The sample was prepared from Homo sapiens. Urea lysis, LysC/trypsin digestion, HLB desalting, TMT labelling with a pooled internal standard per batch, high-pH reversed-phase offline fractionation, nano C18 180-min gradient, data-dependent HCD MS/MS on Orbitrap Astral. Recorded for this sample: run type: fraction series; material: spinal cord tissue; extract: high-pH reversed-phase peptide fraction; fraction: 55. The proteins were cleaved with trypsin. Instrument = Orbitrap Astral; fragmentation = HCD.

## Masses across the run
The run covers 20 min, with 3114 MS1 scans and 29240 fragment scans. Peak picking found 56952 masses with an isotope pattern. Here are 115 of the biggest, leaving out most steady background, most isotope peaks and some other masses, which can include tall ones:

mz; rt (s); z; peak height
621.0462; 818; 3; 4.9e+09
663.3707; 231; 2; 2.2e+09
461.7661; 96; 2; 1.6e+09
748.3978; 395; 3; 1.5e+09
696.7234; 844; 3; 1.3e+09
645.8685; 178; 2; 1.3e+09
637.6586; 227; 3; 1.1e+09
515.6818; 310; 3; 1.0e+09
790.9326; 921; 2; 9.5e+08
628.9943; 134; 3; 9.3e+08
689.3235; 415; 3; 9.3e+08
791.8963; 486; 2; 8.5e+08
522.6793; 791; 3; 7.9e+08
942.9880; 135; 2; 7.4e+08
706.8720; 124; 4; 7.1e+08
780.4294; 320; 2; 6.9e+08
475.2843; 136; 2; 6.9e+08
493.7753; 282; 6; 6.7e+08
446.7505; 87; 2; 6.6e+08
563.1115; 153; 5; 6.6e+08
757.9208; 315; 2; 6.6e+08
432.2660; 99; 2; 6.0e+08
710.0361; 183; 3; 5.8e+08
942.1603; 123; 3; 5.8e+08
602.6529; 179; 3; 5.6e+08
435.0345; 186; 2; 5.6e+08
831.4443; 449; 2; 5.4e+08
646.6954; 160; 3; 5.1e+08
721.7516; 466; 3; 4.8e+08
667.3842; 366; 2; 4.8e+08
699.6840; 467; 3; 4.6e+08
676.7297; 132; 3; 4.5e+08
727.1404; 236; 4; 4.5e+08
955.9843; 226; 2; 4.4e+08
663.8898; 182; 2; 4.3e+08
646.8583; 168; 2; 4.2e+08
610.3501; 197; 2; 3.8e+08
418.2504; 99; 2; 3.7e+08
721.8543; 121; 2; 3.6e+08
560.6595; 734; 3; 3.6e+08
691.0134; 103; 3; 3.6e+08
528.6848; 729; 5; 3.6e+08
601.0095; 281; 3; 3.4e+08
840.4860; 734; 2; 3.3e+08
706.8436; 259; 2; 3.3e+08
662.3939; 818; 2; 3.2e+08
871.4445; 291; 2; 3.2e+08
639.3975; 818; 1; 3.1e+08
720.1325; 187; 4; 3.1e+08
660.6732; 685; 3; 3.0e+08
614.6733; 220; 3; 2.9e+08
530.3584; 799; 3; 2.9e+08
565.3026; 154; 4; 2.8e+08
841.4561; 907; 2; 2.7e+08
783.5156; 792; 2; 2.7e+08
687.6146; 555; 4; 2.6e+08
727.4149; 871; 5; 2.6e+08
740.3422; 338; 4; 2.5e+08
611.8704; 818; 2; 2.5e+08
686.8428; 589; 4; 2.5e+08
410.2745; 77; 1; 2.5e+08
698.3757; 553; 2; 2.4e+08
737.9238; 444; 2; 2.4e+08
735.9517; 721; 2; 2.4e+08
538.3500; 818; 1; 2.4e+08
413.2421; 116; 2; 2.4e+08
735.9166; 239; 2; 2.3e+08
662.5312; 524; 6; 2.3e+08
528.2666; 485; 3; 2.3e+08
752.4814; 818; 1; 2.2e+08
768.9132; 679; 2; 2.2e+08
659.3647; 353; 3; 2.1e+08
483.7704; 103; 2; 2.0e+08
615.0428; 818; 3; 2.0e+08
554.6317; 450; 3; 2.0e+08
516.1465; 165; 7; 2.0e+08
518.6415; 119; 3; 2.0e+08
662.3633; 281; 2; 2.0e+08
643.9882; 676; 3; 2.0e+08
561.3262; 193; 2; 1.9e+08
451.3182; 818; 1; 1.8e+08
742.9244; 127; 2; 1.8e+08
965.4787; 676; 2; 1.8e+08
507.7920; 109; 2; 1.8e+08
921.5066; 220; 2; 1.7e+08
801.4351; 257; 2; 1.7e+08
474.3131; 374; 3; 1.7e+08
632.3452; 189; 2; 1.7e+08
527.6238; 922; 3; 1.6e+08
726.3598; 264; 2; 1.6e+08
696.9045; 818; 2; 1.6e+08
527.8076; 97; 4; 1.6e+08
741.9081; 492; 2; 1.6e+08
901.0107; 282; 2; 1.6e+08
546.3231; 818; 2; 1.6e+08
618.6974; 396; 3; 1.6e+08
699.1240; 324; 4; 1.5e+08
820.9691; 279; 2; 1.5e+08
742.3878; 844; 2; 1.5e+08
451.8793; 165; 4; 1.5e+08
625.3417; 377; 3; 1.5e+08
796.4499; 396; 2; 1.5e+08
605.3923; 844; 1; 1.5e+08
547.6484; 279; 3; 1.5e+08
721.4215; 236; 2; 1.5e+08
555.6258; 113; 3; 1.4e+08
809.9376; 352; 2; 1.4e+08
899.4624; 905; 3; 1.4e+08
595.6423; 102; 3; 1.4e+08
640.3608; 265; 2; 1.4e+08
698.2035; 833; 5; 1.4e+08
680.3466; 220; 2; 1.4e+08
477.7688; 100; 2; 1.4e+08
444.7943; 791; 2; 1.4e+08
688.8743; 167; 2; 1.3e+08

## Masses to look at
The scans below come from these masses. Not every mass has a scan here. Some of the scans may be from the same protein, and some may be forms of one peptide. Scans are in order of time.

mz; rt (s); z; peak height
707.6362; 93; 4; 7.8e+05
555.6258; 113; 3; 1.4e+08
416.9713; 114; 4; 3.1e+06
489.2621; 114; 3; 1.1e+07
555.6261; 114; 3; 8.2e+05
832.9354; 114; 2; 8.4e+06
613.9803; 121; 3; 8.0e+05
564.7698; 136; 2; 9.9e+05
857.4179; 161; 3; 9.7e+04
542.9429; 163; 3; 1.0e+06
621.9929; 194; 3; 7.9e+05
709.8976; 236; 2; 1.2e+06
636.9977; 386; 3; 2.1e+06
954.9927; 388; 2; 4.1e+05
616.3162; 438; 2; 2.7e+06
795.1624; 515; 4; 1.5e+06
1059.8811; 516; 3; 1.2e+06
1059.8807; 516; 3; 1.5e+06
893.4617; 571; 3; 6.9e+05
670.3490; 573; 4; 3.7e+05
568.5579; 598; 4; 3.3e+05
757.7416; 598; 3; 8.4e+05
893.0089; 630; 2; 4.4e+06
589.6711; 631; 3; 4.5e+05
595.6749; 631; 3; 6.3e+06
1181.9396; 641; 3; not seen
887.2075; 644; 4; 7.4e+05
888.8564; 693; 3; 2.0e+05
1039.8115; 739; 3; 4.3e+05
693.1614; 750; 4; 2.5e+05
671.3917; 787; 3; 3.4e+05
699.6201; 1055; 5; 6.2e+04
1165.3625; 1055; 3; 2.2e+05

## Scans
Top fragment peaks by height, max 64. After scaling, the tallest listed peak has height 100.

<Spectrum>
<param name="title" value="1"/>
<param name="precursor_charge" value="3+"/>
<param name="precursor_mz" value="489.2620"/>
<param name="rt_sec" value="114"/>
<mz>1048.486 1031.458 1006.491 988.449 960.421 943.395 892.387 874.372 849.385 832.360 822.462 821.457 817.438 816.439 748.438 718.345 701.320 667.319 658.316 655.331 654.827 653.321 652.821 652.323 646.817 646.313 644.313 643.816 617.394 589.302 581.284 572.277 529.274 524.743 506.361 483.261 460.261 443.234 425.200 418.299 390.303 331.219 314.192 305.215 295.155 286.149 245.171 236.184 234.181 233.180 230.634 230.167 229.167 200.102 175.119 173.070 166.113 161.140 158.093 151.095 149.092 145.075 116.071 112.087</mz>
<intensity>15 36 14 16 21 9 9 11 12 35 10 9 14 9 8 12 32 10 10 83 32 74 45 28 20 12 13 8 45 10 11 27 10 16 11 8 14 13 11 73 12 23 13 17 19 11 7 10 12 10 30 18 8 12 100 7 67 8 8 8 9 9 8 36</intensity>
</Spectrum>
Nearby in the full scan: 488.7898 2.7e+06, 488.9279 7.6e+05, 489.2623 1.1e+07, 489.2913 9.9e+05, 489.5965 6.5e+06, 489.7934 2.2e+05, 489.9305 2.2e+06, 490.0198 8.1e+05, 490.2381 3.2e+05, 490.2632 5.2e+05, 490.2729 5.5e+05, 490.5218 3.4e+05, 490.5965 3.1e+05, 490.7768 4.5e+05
Candidate sequences:
* (tmtpro)-LAQMEEERR | very high, 99%
From: Septin-7 (SEPTIN7, Q16181)
Identified fragments: imm. R-NH3 = 112.087; y1-NH3 = 158.093; y2++ = 166.113; y1 = 175.119; internal AQ = 200.102; y3++ = 230.634; y4-H2O++ = 286.149; y4++ = 295.155; whole tag = 305.215; y2-NH3 = 314.192; y2 = 331.219; a1 = 390.303; b1 = 418.299; y6++ = 425.200; y3-NH3 = 443.234; y3 = 460.261; prec-H2O+++ = 483.261; y8++ = 524.743; y4-NH3 = 572.277; y4 = 589.302; b3 = 617.394; y5-NH3 = 701.320; y5 = 718.345; b4 = 748.438; y6-NH3 = 832.360; y6 = 849.385; y7-NH3 = 960.421; y8-NH3 = 1031.458; y8 = 1048.486

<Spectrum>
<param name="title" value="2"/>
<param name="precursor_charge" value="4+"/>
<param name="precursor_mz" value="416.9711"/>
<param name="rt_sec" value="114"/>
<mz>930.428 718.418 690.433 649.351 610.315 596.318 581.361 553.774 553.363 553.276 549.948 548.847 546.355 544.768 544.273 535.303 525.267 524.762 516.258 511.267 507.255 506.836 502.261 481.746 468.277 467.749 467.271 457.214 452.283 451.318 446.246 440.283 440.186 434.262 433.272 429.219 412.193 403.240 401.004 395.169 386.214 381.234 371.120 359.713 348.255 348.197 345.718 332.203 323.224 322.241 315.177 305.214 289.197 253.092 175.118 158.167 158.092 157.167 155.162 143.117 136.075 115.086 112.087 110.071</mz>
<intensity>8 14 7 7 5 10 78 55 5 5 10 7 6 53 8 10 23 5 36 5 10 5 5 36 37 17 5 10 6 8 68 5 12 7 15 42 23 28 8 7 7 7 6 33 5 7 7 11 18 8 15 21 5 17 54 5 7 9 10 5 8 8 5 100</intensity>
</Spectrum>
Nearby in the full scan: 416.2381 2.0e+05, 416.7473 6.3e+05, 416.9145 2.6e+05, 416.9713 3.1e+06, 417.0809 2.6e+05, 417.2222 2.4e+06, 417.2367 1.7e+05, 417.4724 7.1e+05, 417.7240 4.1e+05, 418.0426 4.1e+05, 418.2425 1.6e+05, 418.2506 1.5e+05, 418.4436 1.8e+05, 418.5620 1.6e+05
Candidate sequences:
* (tmtpro)-YLHDESGLNR(cit)R | high, 90%
From: Septin-2 (SEPTIN2, Q15019)
Identified fragments: imm. H = 110.071; imm. R-NH3 = 112.087; imm. Y = 136.075; y1-NH3 = 158.092; y1 = 175.118; internal HD = 253.092; whole tag = 305.214; y2-NH3 = 315.177; y2 = 332.203; b3++ = 359.713; y3-NH3 = 429.219; a1 = 440.283; y3 = 446.246; b1 = 468.277; b5++ = 481.746; b6-H2O++ = 516.258; b6++ = 525.267; b7-H2O++ = 544.768; a2 = 553.363; b7++ = 553.774; b2 = 581.361; b8++ = 610.315; b3 = 718.418; y8-NH3 = 930.428

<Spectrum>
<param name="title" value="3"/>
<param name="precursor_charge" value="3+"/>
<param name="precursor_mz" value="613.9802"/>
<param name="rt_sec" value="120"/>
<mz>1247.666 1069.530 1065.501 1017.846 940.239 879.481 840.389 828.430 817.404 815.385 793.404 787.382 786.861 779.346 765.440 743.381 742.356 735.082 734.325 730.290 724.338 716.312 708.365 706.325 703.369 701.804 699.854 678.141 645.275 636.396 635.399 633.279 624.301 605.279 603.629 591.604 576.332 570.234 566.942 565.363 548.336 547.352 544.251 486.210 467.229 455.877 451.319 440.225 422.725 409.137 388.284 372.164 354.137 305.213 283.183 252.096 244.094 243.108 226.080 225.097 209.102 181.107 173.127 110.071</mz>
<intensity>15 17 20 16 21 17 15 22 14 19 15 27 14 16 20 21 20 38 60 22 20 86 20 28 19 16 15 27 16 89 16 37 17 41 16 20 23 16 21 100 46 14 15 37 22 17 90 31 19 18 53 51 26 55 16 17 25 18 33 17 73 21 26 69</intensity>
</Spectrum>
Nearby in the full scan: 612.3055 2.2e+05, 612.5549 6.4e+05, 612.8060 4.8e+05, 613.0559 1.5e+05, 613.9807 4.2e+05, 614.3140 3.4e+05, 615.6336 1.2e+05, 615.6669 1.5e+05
Candidate sequences:
* AHYGGFTVQNEANK(tmtpro) | very high, 99%
From: Fibrinogen beta chain (FGB, P02675)
Identified fragments: imm. H = 110.071; a2 = 181.107; b2 = 209.102; internal NE-H2O = 226.080; internal QN = 243.108; internal NE = 244.094; y2++ = 283.183; whole tag = 305.213; b3 = 372.164; y1 = 451.319; b5 = 486.210; y2-H2O = 547.352; y2-NH3 = 548.336; y2 = 565.363; a6 = 605.279; b6 = 633.279; y3 = 636.396; a7 = 706.325; b7-H2O = 716.312; b7 = 734.325; y4 = 765.440; b8-H2O = 815.385; y5 = 879.481

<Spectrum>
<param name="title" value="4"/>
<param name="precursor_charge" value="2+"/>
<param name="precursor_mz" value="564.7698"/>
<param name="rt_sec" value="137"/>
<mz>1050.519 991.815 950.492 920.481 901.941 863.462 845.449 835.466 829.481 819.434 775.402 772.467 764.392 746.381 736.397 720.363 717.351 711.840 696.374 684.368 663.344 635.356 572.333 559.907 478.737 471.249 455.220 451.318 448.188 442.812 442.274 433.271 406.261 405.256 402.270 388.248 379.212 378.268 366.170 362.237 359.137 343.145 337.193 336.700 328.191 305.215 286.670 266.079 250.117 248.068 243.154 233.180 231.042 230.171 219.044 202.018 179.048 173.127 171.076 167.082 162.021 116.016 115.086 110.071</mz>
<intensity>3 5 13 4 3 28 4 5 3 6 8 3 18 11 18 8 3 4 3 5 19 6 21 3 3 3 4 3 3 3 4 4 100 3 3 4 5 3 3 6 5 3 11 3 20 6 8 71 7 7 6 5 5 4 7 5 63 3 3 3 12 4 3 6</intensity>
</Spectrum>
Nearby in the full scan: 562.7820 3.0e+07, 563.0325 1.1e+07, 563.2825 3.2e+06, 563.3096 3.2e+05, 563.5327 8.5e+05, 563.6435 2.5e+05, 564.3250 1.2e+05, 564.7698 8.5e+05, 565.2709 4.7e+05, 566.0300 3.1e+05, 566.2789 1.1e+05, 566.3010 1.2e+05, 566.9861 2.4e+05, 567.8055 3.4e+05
Candidate sequences:
* (tmtpro)-TPC(cam)TVSC(cam) | high, 95%
From: Fibrinogen beta chain (FGB, P02675)
Identified fragments: y1 = 179.048; y2-H2O = 248.068; y2 = 266.079; whole tag = 305.215; internal PC(cam)T = 359.137; a1 = 378.268; b1 = 406.261; y4-H2O = 448.188; a3 = 635.356; b3 = 663.344; a4 = 736.397; b4-H2O = 746.381; b4 = 764.392; a5 = 835.466; b5-H2O = 845.449; b5 = 863.462; b6 = 950.492

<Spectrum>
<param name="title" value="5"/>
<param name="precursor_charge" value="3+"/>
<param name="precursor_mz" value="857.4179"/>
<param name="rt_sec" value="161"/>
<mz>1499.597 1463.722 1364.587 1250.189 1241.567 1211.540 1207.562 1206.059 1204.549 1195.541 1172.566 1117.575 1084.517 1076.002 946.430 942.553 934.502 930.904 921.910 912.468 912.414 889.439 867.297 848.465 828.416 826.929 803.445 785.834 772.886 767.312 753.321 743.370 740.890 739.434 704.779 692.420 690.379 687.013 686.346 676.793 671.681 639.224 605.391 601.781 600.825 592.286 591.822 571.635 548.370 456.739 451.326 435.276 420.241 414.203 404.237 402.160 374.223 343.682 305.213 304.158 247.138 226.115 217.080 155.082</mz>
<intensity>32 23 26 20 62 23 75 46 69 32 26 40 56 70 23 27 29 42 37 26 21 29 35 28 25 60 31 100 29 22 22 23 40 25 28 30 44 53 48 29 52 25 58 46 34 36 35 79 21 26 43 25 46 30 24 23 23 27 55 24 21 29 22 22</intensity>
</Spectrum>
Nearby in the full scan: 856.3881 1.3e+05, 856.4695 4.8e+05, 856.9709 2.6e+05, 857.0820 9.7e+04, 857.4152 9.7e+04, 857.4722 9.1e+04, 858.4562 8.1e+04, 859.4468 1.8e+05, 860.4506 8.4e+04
Candidate sequences: no reliable match

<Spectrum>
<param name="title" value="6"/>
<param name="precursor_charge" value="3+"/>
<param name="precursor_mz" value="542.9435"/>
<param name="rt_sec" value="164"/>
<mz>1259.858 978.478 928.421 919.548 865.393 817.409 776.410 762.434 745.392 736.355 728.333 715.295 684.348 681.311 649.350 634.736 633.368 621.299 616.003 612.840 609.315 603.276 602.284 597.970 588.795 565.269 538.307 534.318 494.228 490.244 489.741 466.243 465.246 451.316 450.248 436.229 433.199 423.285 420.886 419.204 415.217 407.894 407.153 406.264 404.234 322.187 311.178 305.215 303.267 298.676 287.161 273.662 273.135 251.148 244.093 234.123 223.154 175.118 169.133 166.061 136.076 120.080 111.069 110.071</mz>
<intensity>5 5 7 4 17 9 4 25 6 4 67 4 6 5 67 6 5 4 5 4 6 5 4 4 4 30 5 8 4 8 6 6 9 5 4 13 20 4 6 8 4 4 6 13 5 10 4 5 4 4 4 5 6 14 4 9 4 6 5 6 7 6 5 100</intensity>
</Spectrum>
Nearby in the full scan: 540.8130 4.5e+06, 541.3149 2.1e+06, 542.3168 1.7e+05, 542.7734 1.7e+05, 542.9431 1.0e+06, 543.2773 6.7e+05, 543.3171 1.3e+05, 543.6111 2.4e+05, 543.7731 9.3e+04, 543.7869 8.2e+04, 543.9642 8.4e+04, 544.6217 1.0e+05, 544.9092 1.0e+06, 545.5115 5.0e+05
Candidate sequences:
* (tmtpro)-TQDLHYENFR | very high, 99%
From: Septin-2 (SEPTIN2, Q15019)
Identified fragments: imm. H = 110.071; imm. F = 120.080; imm. Y = 136.076; y1 = 175.118; internal LH-CO = 223.154; internal QD = 244.093; internal LH = 251.148; whole tag = 305.215; y2 = 322.187; b1 = 406.264; internal YEN = 407.153; y3-NH3 = 419.204; y6++ = 433.199; y3 = 436.229; b5++ = 450.248; y7++ = 489.741; y7++ isotope = 490.244; b2 = 534.318; y4 = 565.269; y9-H2O++ = 602.284; b3 = 649.350; y5 = 728.333; b4-NH3 = 745.392; b4 = 762.434; y6 = 865.393; y7 = 978.478

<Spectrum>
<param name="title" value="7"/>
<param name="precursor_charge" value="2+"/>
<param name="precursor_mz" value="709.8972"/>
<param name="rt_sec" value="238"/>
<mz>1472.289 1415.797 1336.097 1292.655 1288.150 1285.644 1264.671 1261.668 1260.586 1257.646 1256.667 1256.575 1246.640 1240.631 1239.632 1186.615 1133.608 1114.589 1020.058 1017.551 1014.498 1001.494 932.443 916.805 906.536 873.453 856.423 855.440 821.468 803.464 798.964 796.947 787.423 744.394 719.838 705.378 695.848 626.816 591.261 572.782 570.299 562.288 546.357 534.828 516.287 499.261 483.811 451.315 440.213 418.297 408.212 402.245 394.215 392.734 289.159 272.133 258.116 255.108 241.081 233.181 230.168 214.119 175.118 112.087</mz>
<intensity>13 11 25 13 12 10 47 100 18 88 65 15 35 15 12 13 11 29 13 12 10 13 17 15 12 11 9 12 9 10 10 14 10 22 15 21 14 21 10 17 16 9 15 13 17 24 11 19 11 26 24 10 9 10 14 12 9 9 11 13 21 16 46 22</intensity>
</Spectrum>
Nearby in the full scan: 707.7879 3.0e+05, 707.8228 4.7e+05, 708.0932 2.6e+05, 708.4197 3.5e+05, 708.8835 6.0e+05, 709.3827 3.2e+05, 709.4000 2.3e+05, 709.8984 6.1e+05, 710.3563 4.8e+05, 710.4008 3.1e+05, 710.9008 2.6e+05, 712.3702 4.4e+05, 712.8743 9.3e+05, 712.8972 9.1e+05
Candidate sequences:
* (tmtpro)-LQEEVNINR | very high, 99%
From: Septin-9 (SEPTIN9, Q9UHD8)
Identified fragments: imm. R-NH3 = 112.087; y1 = 175.118; y2-NH3 = 272.133; y2 = 289.159; y3 = 402.245; b1 = 418.297; y4-NH3 = 499.261; y4 = 516.287; b2 = 546.357; y6 = 744.394; b4-NH3 = 787.423; y7-H2O = 855.440; y7-NH3 = 856.423; y7 = 873.453; y8 = 1001.494; b6 = 1017.551

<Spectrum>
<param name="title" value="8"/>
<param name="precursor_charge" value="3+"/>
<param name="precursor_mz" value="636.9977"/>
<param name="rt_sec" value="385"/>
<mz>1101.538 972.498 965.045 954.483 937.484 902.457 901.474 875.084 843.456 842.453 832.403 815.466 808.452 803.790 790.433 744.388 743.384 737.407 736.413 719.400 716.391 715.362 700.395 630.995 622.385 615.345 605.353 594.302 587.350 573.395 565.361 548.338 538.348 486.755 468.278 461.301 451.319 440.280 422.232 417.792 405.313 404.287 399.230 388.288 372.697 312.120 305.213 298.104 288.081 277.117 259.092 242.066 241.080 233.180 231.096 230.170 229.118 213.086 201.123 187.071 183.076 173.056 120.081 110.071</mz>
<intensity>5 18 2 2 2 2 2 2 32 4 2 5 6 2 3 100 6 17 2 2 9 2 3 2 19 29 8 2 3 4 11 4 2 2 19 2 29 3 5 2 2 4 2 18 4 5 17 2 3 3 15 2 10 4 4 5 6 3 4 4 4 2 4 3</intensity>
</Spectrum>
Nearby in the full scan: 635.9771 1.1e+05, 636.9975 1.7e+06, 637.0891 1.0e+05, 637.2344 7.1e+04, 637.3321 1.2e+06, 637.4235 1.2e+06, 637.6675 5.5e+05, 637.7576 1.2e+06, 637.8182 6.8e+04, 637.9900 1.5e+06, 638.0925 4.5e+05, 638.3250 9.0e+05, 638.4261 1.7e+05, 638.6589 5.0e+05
Candidate sequences:
* (tmtpro)-YFEVEEADGNK(tmtpro) | very high, 99%
From: Oxygen-dependent coproporphyrinogen-III oxidase, mitochondrial (CPOX, P36551)
Identified fragments: imm. F = 120.081; internal DG = 173.056; internal AD = 187.071; internal EV-CO = 201.123; internal EV = 229.118; internal EE-CO = 231.096; internal EE-H2O = 241.080; internal EE = 259.092; internal FE = 277.117; whole tag = 305.213; a1 = 440.280; y1 = 451.319; b1 = 468.278; y2-NH3 = 548.338; y2 = 565.361; a2 = 587.350; y3-NH3 = 605.353; b2 = 615.345; y3 = 622.385; prec-H2O+++ = 630.995; a3 = 716.391; y4-H2O = 719.400; y4 = 737.407; b3 = 744.388; y5-H2O = 790.433; y5 = 808.452; a4 = 815.466; b4 = 843.456; y6 = 937.484; b5-H2O = 954.483; b5 = 972.498; b6 = 1101.538

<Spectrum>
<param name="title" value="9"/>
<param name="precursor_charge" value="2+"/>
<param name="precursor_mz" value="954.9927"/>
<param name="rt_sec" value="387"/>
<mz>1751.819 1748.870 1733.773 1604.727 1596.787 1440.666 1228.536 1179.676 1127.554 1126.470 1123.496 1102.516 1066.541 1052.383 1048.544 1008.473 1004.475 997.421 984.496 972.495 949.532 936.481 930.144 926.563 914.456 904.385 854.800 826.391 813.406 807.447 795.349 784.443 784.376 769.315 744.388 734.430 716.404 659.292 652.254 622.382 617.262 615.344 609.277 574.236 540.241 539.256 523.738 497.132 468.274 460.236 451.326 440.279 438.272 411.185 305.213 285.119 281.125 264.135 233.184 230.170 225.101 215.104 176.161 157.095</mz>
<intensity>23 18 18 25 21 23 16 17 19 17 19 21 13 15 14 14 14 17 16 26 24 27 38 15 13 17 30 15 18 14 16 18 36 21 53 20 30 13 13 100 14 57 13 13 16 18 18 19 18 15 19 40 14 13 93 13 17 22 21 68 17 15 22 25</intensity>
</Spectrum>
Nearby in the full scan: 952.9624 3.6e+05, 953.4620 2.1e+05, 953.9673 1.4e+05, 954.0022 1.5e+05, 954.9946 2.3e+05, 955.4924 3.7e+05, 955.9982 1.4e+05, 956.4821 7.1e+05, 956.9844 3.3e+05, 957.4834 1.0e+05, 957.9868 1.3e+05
The same neutral mass as scan 8, at another charge and at about the same time. Recurring here: scan 8's b1, b2, b3, b5, y1 and y3.
Candidate sequences:
* (tmtpro)-YFEVEEADGNK(tmtpro) | very high, 99%
From: Oxygen-dependent coproporphyrinogen-III oxidase, mitochondrial (CPOX, P36551)
Identified fragments: whole tag = 305.213; a1 = 440.279; y1 = 451.326; y6-H2O++ = 460.236; b1 = 468.274; b2 = 615.344; y3 = 622.382; a3 = 716.404; b3 = 744.388; b5 = 972.495; y7 = 1066.541; b10-H2O = 1440.666

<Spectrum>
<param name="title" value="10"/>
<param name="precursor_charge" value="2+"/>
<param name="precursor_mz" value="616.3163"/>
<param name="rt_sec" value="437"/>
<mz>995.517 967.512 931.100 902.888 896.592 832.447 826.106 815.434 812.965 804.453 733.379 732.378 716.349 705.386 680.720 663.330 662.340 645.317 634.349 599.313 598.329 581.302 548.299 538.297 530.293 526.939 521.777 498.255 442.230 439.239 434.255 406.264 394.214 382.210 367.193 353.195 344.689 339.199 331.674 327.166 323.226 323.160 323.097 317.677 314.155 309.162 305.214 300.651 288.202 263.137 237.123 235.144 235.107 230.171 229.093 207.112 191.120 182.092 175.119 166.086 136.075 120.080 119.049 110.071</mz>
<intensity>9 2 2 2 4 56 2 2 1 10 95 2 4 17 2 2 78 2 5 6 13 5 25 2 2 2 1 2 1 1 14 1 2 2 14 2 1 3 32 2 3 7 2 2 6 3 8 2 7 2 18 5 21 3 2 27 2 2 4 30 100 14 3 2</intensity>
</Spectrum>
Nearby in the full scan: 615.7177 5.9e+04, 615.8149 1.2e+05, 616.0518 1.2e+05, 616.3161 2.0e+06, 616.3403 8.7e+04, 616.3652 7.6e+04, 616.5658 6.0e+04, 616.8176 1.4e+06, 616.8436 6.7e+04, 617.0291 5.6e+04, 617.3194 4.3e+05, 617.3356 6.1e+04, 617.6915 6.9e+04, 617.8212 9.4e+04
Candidate sequences:
* (tmtpro)-ENNAVYAF | very high, 99%
From: Adapter SH3BGRL (SH3BGRL, O75368)
Identified fragments: imm. F = 120.080; imm. Y = 136.075; y1 = 166.086; internal YA-CO = 207.112; internal NN = 229.093; internal YA = 235.107; internal VY-CO = 235.144; y2 = 237.123; internal VY = 263.137; whole tag = 305.214; a1 = 406.264; b1 = 434.255; b2-H2O = 530.293; b2 = 548.299; a3 = 634.349; b3-NH3 = 645.317; b3 = 662.340; a4 = 705.386; b4-NH3 = 716.349; b4 = 733.379; a5 = 804.453; b5 = 832.447; a6 = 967.512; b6 = 995.517

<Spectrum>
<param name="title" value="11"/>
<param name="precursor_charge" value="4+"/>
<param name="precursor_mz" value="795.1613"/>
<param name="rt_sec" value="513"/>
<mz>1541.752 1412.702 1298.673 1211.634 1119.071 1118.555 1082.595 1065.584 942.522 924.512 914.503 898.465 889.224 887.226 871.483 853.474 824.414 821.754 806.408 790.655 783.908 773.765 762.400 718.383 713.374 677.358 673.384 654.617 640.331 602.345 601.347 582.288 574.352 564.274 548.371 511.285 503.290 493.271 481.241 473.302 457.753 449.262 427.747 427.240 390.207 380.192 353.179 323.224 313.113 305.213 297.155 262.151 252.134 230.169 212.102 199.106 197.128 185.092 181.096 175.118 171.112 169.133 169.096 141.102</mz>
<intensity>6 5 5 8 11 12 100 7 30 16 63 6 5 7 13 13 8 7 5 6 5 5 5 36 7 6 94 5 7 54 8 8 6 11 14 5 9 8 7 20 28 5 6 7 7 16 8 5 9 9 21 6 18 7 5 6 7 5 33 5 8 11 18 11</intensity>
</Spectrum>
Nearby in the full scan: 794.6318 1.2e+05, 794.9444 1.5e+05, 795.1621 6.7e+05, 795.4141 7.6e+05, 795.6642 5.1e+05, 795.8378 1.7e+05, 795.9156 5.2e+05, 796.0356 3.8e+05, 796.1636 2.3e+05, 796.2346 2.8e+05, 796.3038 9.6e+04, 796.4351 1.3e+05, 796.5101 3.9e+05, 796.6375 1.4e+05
Candidate sequences:
* (tmtpro)-PAEAPTAPSPAQTLENSEPAPVSQLQSR | very high, 99%
From: Septin-9 (SEPTIN9, Q9UHD8)
Identified fragments: internal AP-CO = 141.102; internal AP = 169.096; internal PV-CO = 169.133; internal PT-CO = 171.112; y1 = 175.118; internal PT-H2O = 181.096; internal PS = 185.092; internal PV = 197.128; internal PT = 199.106; y2 = 262.151; internal PAQ = 297.155; whole tag = 305.213; internal APSP = 353.179; y3 = 390.207; y8++ = 457.753; b2 = 473.302; internal PSPAQ = 481.241; y9++ = 493.271; y4 = 503.290; internal PAQTL = 511.285; a3 = 574.352; internal PSPAQT = 582.288; b3 = 602.345; internal PAQTLE = 640.331; b4 = 673.384; y6 = 718.383; prec-H2O++++ = 790.655; b6-H2O = 853.474; b6 = 871.483; y8 = 914.503; b7-H2O = 924.512; b7 = 942.522; y10 = 1082.595; y21++ = 1118.555; y11 = 1211.634; y12 = 1298.673; y13 = 1412.702; y14 = 1541.752

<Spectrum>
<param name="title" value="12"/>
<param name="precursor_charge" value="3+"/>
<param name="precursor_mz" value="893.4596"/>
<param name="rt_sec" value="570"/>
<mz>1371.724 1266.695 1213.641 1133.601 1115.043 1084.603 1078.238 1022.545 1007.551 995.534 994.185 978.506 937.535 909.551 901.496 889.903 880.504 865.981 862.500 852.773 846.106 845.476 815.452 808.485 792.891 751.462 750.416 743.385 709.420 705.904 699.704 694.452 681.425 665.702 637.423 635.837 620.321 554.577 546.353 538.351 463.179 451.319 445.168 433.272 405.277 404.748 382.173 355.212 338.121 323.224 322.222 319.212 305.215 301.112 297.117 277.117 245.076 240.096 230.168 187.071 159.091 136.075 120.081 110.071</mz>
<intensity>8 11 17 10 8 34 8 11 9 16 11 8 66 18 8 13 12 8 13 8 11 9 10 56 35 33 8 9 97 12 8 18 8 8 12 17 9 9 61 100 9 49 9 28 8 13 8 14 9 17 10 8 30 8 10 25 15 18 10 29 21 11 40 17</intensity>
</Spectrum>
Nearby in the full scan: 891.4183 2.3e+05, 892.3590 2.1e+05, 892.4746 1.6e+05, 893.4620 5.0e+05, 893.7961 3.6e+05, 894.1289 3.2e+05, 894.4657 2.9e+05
Candidate sequences:
* (tmtpro)-QLYVEFEGEQGVDEGGVSK(tmtpro) | very high, 99%
From: Ubiquitin-protein ligase E3A (UBE3A, Q05086)
Identified fragments: imm. F = 120.081; imm. Y = 136.075; internal EG = 187.071; internal DE = 245.076; internal EF = 277.117; whole tag = 305.215; y3++ = 319.212; a1 = 405.277; b1 = 433.272; y1 = 451.319; internal EFEG = 463.179; y2 = 538.351; b2 = 546.353; y3 = 637.423; a3 = 681.425; y4 = 694.452; b3 = 709.420; y5 = 751.462; b4 = 808.485; y6-H2O = 862.500; y6 = 880.504; b5 = 937.535; y7-NH3 = 978.506; y7 = 995.534; b6 = 1084.603; y18-NH3++ = 1115.043; y9-H2O = 1133.601; b7 = 1213.641

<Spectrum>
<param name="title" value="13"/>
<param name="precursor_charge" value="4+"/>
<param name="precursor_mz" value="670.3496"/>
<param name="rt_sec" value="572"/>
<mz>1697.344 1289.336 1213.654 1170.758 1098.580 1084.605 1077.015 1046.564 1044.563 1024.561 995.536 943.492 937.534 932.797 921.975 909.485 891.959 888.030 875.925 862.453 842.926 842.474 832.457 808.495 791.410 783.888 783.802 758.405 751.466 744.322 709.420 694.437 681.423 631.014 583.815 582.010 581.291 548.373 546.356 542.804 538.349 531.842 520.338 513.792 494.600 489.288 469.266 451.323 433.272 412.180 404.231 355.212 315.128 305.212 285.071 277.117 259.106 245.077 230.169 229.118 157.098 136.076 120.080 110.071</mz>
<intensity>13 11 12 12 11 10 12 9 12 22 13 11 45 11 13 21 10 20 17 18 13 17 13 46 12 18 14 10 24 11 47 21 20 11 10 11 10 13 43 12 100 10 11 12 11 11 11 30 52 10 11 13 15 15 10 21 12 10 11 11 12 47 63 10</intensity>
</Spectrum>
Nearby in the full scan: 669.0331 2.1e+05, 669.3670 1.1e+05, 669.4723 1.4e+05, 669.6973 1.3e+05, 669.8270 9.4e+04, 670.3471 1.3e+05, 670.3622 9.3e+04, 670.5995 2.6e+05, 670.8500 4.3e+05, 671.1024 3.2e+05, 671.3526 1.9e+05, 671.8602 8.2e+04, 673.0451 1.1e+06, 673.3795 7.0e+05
Same neutral mass as scan 12, at another charge and at about the same time. Recurring here: scan 12's b5, b6, b7, y1, y2, y4, y5 and y7.
Candidate sequences:
* (tmtpro)-QLYVEFEGEQGVDEGGVSK(tmtpro) | very high, 99%
From: Ubiquitin-protein ligase E3A (UBE3A, Q05086)
Identified fragments: imm. F = 120.080; imm. Y = 136.076; internal GV = 157.098; internal VE = 229.118; internal DE = 245.077; internal EF-H2O = 259.106; internal EF = 277.117; internal GEQ = 315.128; b1 = 433.272; y1 = 451.323; y2-H2O = 520.338; y2 = 538.349; b2 = 546.356; a3 = 681.423; y4 = 694.437; b3 = 709.420; y5 = 751.466; b4 = 808.495; b5 = 937.534; y7 = 995.536; b6 = 1084.605; b7 = 1213.654

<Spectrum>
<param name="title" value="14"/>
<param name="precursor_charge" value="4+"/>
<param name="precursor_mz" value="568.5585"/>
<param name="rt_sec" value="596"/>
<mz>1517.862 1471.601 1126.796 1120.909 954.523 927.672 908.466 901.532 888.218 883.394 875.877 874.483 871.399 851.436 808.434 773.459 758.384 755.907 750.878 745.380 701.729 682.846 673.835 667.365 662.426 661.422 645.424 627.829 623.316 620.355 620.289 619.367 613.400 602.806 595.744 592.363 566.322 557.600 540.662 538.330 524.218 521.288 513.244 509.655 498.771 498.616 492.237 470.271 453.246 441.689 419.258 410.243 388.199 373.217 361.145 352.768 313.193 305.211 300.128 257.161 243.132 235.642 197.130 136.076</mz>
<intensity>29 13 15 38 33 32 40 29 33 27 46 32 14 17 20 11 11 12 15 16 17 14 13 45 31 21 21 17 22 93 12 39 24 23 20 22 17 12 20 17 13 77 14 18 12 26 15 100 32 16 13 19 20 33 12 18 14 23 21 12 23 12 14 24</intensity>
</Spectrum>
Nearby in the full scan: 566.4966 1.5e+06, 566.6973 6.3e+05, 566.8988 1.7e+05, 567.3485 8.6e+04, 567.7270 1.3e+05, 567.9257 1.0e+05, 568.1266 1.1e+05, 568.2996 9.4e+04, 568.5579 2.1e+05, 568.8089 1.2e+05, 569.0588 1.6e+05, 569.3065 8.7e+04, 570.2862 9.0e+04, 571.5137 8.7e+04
Candidate sequences:
* (tmtpro)-SEVIGDGNQIEIEIPPTR | high, 90%
From: Phenylalanine--tRNA ligase beta subunit (FARSB, Q9NSD9)
Identified fragments: y4++ = 235.642; internal GNQ = 300.128; whole tag = 305.211; y3 = 373.217; y4-NH3 = 453.246; y4 = 470.271; b2 = 521.288; y5-NH3 = 566.322; a3 = 592.363; b3 = 620.355; y8 = 954.523

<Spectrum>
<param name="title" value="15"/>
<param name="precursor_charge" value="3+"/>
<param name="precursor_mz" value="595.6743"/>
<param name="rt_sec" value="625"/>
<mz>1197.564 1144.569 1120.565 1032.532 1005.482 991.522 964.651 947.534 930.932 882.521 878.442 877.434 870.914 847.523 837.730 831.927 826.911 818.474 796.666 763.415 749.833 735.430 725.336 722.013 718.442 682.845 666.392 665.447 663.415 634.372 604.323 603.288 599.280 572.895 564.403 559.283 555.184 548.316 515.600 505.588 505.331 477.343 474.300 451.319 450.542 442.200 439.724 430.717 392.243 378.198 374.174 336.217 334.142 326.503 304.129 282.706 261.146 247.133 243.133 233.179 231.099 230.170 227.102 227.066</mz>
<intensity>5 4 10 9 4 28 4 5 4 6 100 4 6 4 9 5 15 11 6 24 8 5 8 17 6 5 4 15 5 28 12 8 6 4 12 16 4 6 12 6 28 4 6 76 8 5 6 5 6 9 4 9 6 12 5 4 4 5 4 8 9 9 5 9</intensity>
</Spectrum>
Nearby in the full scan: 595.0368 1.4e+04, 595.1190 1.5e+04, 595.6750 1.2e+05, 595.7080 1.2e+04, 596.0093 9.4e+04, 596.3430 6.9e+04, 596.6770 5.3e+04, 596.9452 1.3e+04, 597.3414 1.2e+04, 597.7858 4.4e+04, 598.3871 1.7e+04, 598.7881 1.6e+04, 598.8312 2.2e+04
Candidate sequences:
* (tmtpro)-SLEEDLETLK(tmtpro) | very high, 99%
From: Nestin (NES, P48681)
Identified fragments: internal ET = 231.099; internal LE = 243.133; y2++ = 282.706; b1 = 392.243; y1 = 451.319; a2 = 477.343; b2 = 505.331; y2 = 564.403; b3 = 634.372; y3 = 665.447; b4 = 763.415; b5 = 878.442; b6 = 991.522; b7 = 1120.565

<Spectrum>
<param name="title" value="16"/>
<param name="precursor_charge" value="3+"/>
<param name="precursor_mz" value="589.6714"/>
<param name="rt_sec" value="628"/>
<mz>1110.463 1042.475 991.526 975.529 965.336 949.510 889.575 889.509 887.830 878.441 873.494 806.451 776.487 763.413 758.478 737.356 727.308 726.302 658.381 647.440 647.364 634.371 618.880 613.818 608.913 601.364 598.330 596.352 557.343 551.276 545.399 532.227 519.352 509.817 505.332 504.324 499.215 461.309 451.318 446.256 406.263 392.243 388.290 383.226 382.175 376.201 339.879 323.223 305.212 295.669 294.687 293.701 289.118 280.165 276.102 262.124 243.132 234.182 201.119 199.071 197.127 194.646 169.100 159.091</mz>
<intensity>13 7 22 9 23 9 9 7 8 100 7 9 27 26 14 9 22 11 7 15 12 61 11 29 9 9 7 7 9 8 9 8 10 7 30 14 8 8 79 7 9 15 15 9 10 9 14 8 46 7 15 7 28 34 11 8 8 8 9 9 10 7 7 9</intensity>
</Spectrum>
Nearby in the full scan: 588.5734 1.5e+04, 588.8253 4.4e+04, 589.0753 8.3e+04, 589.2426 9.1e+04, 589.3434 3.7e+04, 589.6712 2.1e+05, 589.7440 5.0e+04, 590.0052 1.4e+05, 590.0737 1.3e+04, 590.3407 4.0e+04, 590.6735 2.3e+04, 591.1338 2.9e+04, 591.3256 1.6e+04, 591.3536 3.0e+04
Relative to scan 15, this peptide measures about 18.01 Da lighter. Recurring here: scan 15's b1, b2, b3, b4, b5, b6 and y1. Moved by the same mass: that scan's y3 to 647.440.
Candidate sequences:
* (tmtpro)-SLEEDLET(-h2o)LK(tmtpro) | high, 85%
From: Nestin (NES, P48681)
Identified fragments: whole tag = 305.212; b1 = 392.243; y1 = 451.318; b2 = 505.332; b3 = 634.371; y3 = 647.440; y4-H2O = 758.478; b4 = 763.413; y4 = 776.487; b5 = 878.441; y5 = 889.575; b6 = 991.526

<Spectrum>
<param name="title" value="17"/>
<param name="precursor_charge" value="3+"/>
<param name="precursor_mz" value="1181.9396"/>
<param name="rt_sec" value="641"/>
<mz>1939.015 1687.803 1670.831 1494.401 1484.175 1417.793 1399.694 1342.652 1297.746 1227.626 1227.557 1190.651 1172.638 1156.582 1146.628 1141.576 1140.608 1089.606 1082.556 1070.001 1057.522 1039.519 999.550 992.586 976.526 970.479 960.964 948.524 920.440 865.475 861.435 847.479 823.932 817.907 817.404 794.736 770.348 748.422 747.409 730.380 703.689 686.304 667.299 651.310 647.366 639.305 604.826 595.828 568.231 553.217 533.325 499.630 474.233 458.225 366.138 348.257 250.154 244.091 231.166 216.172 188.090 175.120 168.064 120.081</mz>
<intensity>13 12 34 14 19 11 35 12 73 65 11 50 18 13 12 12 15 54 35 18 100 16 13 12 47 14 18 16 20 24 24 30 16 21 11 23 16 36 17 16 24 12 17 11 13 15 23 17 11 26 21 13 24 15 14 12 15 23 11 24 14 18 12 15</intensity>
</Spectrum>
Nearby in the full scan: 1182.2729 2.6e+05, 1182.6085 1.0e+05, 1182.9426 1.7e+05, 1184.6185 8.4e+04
Candidate sequences:
* (tmtpro)-IDNTVEITPTSNGQVGTLGDAVPTEQLQGER | very high, 99%
From: Solute carrier family 22 member 17 (SLC22A17, Q8WUG5)
Identified fragments: y1 = 175.120; internal GDA = 244.091; b2 = 533.325; b3 = 647.366; y6 = 730.380; b5 = 847.479; a6 = 948.524; b6 = 976.526; y9-H2O = 1039.519; y9 = 1057.522; b7 = 1089.606; y10 = 1156.582; b8-H2O = 1172.638; b8 = 1190.651; y11 = 1227.626; y12 = 1342.652; y16 = 1670.831

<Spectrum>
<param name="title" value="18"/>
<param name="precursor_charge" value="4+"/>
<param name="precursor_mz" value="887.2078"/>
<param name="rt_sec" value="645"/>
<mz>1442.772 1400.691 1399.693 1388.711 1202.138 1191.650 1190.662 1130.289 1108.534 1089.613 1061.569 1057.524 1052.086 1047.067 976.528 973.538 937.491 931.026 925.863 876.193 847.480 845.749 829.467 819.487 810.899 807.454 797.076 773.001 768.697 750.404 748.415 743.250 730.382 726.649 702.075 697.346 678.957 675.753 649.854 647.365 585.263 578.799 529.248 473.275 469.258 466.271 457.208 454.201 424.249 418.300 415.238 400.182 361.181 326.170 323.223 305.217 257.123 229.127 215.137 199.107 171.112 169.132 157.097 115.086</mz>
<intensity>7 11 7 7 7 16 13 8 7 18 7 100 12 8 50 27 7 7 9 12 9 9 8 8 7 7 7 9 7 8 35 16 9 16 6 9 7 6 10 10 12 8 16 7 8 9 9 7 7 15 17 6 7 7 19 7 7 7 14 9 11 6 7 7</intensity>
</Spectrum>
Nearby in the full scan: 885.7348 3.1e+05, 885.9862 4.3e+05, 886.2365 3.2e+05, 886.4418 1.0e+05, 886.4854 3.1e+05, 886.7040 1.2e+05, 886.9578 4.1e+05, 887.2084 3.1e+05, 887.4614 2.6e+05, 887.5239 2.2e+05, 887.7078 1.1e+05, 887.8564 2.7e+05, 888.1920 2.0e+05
Candidate sequences:
* (tmtpro)-IDNTVEITPTSNGQVGTLGDAVPTEQLQGER as its M+2 isotope | high, 90%
From: Solute carrier family 22 member 17 (SLC22A17, Q8WUG5)
Identified fragments: y3 = 361.181; internal PTSN = 400.182; b1 = 418.300; y10++ = 578.799; internal PTSNGQ = 585.263; b3 = 647.365; internal PTEQLQ = 697.346; y6 = 730.382; b4 = 748.415; a5 = 819.487; b5-H2O = 829.467; b5 = 847.480; b6 = 976.528; y9 = 1057.524; b7 = 1089.613; b8 = 1190.662; y13 = 1399.693; y13 isotope = 1400.691

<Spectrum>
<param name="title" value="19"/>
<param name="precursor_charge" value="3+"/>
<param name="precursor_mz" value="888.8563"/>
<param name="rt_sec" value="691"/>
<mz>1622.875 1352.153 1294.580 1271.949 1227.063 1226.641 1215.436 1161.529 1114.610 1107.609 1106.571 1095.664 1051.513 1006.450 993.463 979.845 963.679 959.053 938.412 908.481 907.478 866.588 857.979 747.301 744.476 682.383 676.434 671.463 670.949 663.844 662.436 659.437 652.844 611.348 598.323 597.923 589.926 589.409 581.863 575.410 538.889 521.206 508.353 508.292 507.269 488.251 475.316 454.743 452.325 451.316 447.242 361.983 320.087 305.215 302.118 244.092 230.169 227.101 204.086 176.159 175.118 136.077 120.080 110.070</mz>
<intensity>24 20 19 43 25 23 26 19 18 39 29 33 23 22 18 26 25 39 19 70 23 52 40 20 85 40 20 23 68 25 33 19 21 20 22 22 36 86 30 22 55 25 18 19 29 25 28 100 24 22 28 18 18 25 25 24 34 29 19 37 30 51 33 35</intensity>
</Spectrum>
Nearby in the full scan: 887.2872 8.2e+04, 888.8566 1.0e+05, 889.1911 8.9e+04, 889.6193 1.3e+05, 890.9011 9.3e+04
Candidate sequences:
* (tmtpro)-K(tmtpro)IILTYFAPTPEAC(cam)K(tmtpro) | very high, 99%
From: FERM domain-containing protein 5 (FRMD5, Q7Z6J6)
Identified fragments: imm. F = 120.080; imm. Y = 136.077; whole tag = 305.215; y1 = 451.316; y5++ = 454.743; b4++ = 538.889; b5++ = 589.409; y2 = 611.348; b6-NH3++ = 662.436; b6++ = 670.949; y3 = 682.383; b7++ = 744.476; y5 = 908.481; b3 = 963.679; y7 = 1106.571; b14++ = 1107.609

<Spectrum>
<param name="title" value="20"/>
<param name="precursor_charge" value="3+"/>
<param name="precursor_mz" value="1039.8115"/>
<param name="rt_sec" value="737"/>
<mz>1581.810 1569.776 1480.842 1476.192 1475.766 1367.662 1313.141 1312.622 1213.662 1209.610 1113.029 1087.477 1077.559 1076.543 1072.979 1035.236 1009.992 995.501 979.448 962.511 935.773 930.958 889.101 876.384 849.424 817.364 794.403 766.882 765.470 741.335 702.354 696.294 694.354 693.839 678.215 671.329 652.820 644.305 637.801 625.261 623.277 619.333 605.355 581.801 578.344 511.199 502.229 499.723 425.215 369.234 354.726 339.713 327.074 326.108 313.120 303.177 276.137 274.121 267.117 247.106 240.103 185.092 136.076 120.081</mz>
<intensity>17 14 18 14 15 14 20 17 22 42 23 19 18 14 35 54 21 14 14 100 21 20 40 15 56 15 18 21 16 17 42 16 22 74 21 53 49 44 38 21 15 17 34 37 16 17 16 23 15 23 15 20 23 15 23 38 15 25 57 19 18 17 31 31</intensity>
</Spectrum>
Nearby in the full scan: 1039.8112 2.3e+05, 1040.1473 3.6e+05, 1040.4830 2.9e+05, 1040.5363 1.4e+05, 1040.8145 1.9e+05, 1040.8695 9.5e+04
Candidate sequences:
* (tmtpro)-NSVDELNNNVEAVSQTSSSSFQYMY | low, 60%
From: Fibrinogen beta chain (FGB, P02675), if the peptide is right
Identified fragments: imm. F = 120.081; imm. Y = 136.076; y2 = 313.120; b3 = 605.355; b5 = 849.424; b6 = 962.511; b7 = 1076.543

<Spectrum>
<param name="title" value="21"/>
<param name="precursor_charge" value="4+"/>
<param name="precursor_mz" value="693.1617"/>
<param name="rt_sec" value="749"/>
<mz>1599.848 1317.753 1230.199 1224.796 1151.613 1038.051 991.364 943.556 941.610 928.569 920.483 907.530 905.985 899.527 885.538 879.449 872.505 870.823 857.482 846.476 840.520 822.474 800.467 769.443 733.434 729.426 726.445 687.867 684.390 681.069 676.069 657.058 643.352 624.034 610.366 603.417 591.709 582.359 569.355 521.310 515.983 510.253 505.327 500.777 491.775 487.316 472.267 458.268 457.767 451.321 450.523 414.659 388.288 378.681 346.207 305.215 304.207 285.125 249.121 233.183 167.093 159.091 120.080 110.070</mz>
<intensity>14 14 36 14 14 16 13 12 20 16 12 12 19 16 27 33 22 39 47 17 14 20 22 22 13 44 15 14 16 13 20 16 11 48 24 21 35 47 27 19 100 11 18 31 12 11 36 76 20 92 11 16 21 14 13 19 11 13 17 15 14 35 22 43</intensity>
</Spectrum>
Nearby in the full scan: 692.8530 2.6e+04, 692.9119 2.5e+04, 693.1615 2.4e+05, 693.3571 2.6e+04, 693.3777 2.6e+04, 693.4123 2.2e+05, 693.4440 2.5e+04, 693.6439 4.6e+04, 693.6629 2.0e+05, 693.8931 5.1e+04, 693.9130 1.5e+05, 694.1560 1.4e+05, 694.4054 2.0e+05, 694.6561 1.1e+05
Candidate sequences:
* (tmtpro)-ISPFGHGLK(tmtpro)PLDVAFMK(tmtpro) | very high, 99%
From: Septin-2 (SEPTIN2, Q15019)
Identified fragments: imm. H = 110.070; imm. F = 120.080; y1 = 451.321; b6++ = 472.267; b2-H2O = 487.316; b7-H2O++ = 491.775; b7++ = 500.777; b2 = 505.327; b9+++ = 515.983; y2 = 582.359; b14+++ = 681.069; y3 = 729.426; y4 = 800.467; y10++ = 885.538; y5 = 899.527

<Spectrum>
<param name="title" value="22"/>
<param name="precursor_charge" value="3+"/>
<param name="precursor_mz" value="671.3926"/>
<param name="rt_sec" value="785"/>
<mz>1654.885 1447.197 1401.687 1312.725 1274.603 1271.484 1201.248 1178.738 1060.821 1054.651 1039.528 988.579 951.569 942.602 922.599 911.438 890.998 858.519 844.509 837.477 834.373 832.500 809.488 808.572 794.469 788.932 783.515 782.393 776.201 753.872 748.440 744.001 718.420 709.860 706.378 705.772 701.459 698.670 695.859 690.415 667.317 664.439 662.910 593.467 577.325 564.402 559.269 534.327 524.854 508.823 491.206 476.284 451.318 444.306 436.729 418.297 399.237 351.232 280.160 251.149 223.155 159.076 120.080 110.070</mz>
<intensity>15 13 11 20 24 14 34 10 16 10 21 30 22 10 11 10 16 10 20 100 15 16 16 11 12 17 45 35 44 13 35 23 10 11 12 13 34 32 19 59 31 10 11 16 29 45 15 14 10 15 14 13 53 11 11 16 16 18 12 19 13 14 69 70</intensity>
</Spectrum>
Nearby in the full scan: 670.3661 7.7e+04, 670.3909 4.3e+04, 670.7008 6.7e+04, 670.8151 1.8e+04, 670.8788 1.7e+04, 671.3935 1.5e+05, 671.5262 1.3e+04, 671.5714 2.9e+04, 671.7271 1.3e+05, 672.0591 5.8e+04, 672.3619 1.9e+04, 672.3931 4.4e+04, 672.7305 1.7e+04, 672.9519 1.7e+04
Candidate sequences:
* (tmtpro)-NGTLFIMVMHIK(tmtpro) | very high, 99%
From: Phosphatidylinositol 4-phosphate 3-kinase C2 domain-containing subunit alpha (PIK3C2A, O00443)
Identified fragments: imm. H = 110.070; imm. F = 120.080; y3++ = 351.232; y1 = 451.318; y2 = 564.402; b3 = 577.325; b4 = 690.415; y3 = 701.459; y9++ = 718.420; y4 = 832.500; b5 = 837.477

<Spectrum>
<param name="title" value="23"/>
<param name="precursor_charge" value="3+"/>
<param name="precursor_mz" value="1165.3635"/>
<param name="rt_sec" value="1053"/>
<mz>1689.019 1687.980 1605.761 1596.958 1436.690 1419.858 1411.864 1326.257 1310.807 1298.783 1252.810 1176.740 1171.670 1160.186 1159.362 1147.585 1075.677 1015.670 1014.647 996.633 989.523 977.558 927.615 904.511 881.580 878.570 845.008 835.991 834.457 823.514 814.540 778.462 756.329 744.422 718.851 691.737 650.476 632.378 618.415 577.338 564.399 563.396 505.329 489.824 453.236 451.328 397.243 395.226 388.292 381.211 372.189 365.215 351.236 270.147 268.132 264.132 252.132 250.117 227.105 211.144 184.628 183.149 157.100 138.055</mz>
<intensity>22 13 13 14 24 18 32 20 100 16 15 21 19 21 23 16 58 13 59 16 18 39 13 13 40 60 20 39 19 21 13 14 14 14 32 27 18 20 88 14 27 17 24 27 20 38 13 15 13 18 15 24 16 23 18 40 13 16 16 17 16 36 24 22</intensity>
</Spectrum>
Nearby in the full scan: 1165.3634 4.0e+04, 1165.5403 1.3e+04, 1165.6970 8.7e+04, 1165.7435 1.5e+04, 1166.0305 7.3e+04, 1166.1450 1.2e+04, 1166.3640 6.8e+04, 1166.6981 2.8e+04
Candidate sequences:
* (tmtpro)-SLLPVLSPTSLPSPLPATLETPVPAFLK(tmtpro) | high, 90%
From: Nestin (NES, P48681)
Identified fragments: internal PVPA = 365.215; internal LPSP = 395.226; internal PVLS = 397.243; y1 = 451.328; y6++ = 489.824; b2 = 505.329; y2 = 564.399; b3 = 618.415; b5 = 814.540; y13-NH3++ = 835.991; b6 = 927.615; b7-H2O = 996.633; b7 = 1014.647; y7 = 1075.677; prec-H2O+++ = 1159.362; y8 = 1176.740; b13 = 1596.958; y13 = 1687.980

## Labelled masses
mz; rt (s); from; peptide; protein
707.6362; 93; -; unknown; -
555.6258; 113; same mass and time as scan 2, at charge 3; (tmtpro)-YLHDESGLNR(cit)R; SEPTIN2
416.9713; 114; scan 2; (tmtpro)-YLHDESGLNR(cit)R; SEPTIN2
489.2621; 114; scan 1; (tmtpro)-LAQMEEERR; SEPTIN7
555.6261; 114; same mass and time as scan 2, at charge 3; (tmtpro)-YLHDESGLNR(cit)R; SEPTIN2
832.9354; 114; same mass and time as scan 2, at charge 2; (tmtpro)-YLHDESGLNR(cit)R; SEPTIN2
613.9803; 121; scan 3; AHYGGFTVQNEANK(tmtpro); FGB
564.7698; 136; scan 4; (tmtpro)-TPC(cam)TVSC(cam); FGB
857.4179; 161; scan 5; unknown; -
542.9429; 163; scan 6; (tmtpro)-TQDLHYENFR; SEPTIN2
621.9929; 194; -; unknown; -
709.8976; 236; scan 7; (tmtpro)-LQEEVNINR; SEPTIN9
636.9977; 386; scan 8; (tmtpro)-YFEVEEADGNK(tmtpro); CPOX
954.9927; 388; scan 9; (tmtpro)-YFEVEEADGNK(tmtpro); CPOX
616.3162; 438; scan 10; (tmtpro)-ENNAVYAF; SH3BGRL
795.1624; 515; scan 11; (tmtpro)-PAEAPTAPSPAQTLENSEPAPVSQLQSR; SEPTIN9
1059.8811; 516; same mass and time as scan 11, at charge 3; (tmtpro)-PAEAPTAPSPAQTLENSEPAPVSQLQSR; SEPTIN9
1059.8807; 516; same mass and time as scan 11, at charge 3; (tmtpro)-PAEAPTAPSPAQTLENSEPAPVSQLQSR; SEPTIN9
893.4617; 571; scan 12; (tmtpro)-QLYVEFEGEQGVDEGGVSK(tmtpro); UBE3A
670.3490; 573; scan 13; (tmtpro)-QLYVEFEGEQGVDEGGVSK(tmtpro); UBE3A
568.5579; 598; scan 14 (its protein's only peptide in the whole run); (tmtpro)-SEVIGDGNQIEIEIPPTR; FARSB (rests on one peptide)
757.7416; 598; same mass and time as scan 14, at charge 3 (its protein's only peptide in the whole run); (tmtpro)-SEVIGDGNQIEIEIPPTR; FARSB (rests on one peptide)
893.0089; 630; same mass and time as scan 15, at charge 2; (tmtpro)-SLEEDLETLK(tmtpro); NES
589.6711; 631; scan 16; (tmtpro)-SLEEDLET(-h2o)LK(tmtpro); NES
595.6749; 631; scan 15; (tmtpro)-SLEEDLETLK(tmtpro); NES
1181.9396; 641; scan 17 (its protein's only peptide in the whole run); (tmtpro)-IDNTVEITPTSNGQVGTLGDAVPTEQLQGER; SLC22A17 (rests on one peptide)
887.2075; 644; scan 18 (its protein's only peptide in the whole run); (tmtpro)-IDNTVEITPTSNGQVGTLGDAVPTEQLQGER as its M+2 isotope; SLC22A17 (rests on one peptide)
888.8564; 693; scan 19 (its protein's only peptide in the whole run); (tmtpro)-K(tmtpro)IILTYFAPTPEAC(cam)K(tmtpro); FRMD5 (rests on one peptide)
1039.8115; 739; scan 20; (tmtpro)-NSVDELNNNVEAVSQTSSSSFQYMY (uncertain); FGB, if the peptide is right
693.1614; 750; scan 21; (tmtpro)-ISPFGHGLK(tmtpro)PLDVAFMK(tmtpro); SEPTIN2
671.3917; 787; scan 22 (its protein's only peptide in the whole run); (tmtpro)-NGTLFIMVMHIK(tmtpro); PIK3C2A (rests on one peptide)
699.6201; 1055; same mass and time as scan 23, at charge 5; (tmtpro)-SLLPVLSPTSLPSPLPATLETPVPAFLK(tmtpro); NES
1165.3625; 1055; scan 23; (tmtpro)-SLLPVLSPTSLPSPLPATLETPVPAFLK(tmtpro); NES

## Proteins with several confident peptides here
- Scans 2, 6 and 21: 3 peptides of Septin-2 (SEPTIN2, Q15019). These scans cover residues 129-139, 153-169 and 291-300 of its 361 residues.
- Scans 3 and 4: 2 peptides of Fibrinogen beta chain (FGB, P02675). These scans cover residues 225-231 and 354-367 of its 491 residues. Scan 20 may belong here too.
- Scans 7 and 11: 2 peptides of Septin-9 (SEPTIN9, Q9UHD8). These scans cover residues 195-222 and 391-399 of its 586 residues.
- Scans 15, 16 and 23: 2 peptides of Nestin (NES, P48681). These scans cover residues 346-373 and 578-587 of its 1621 residues.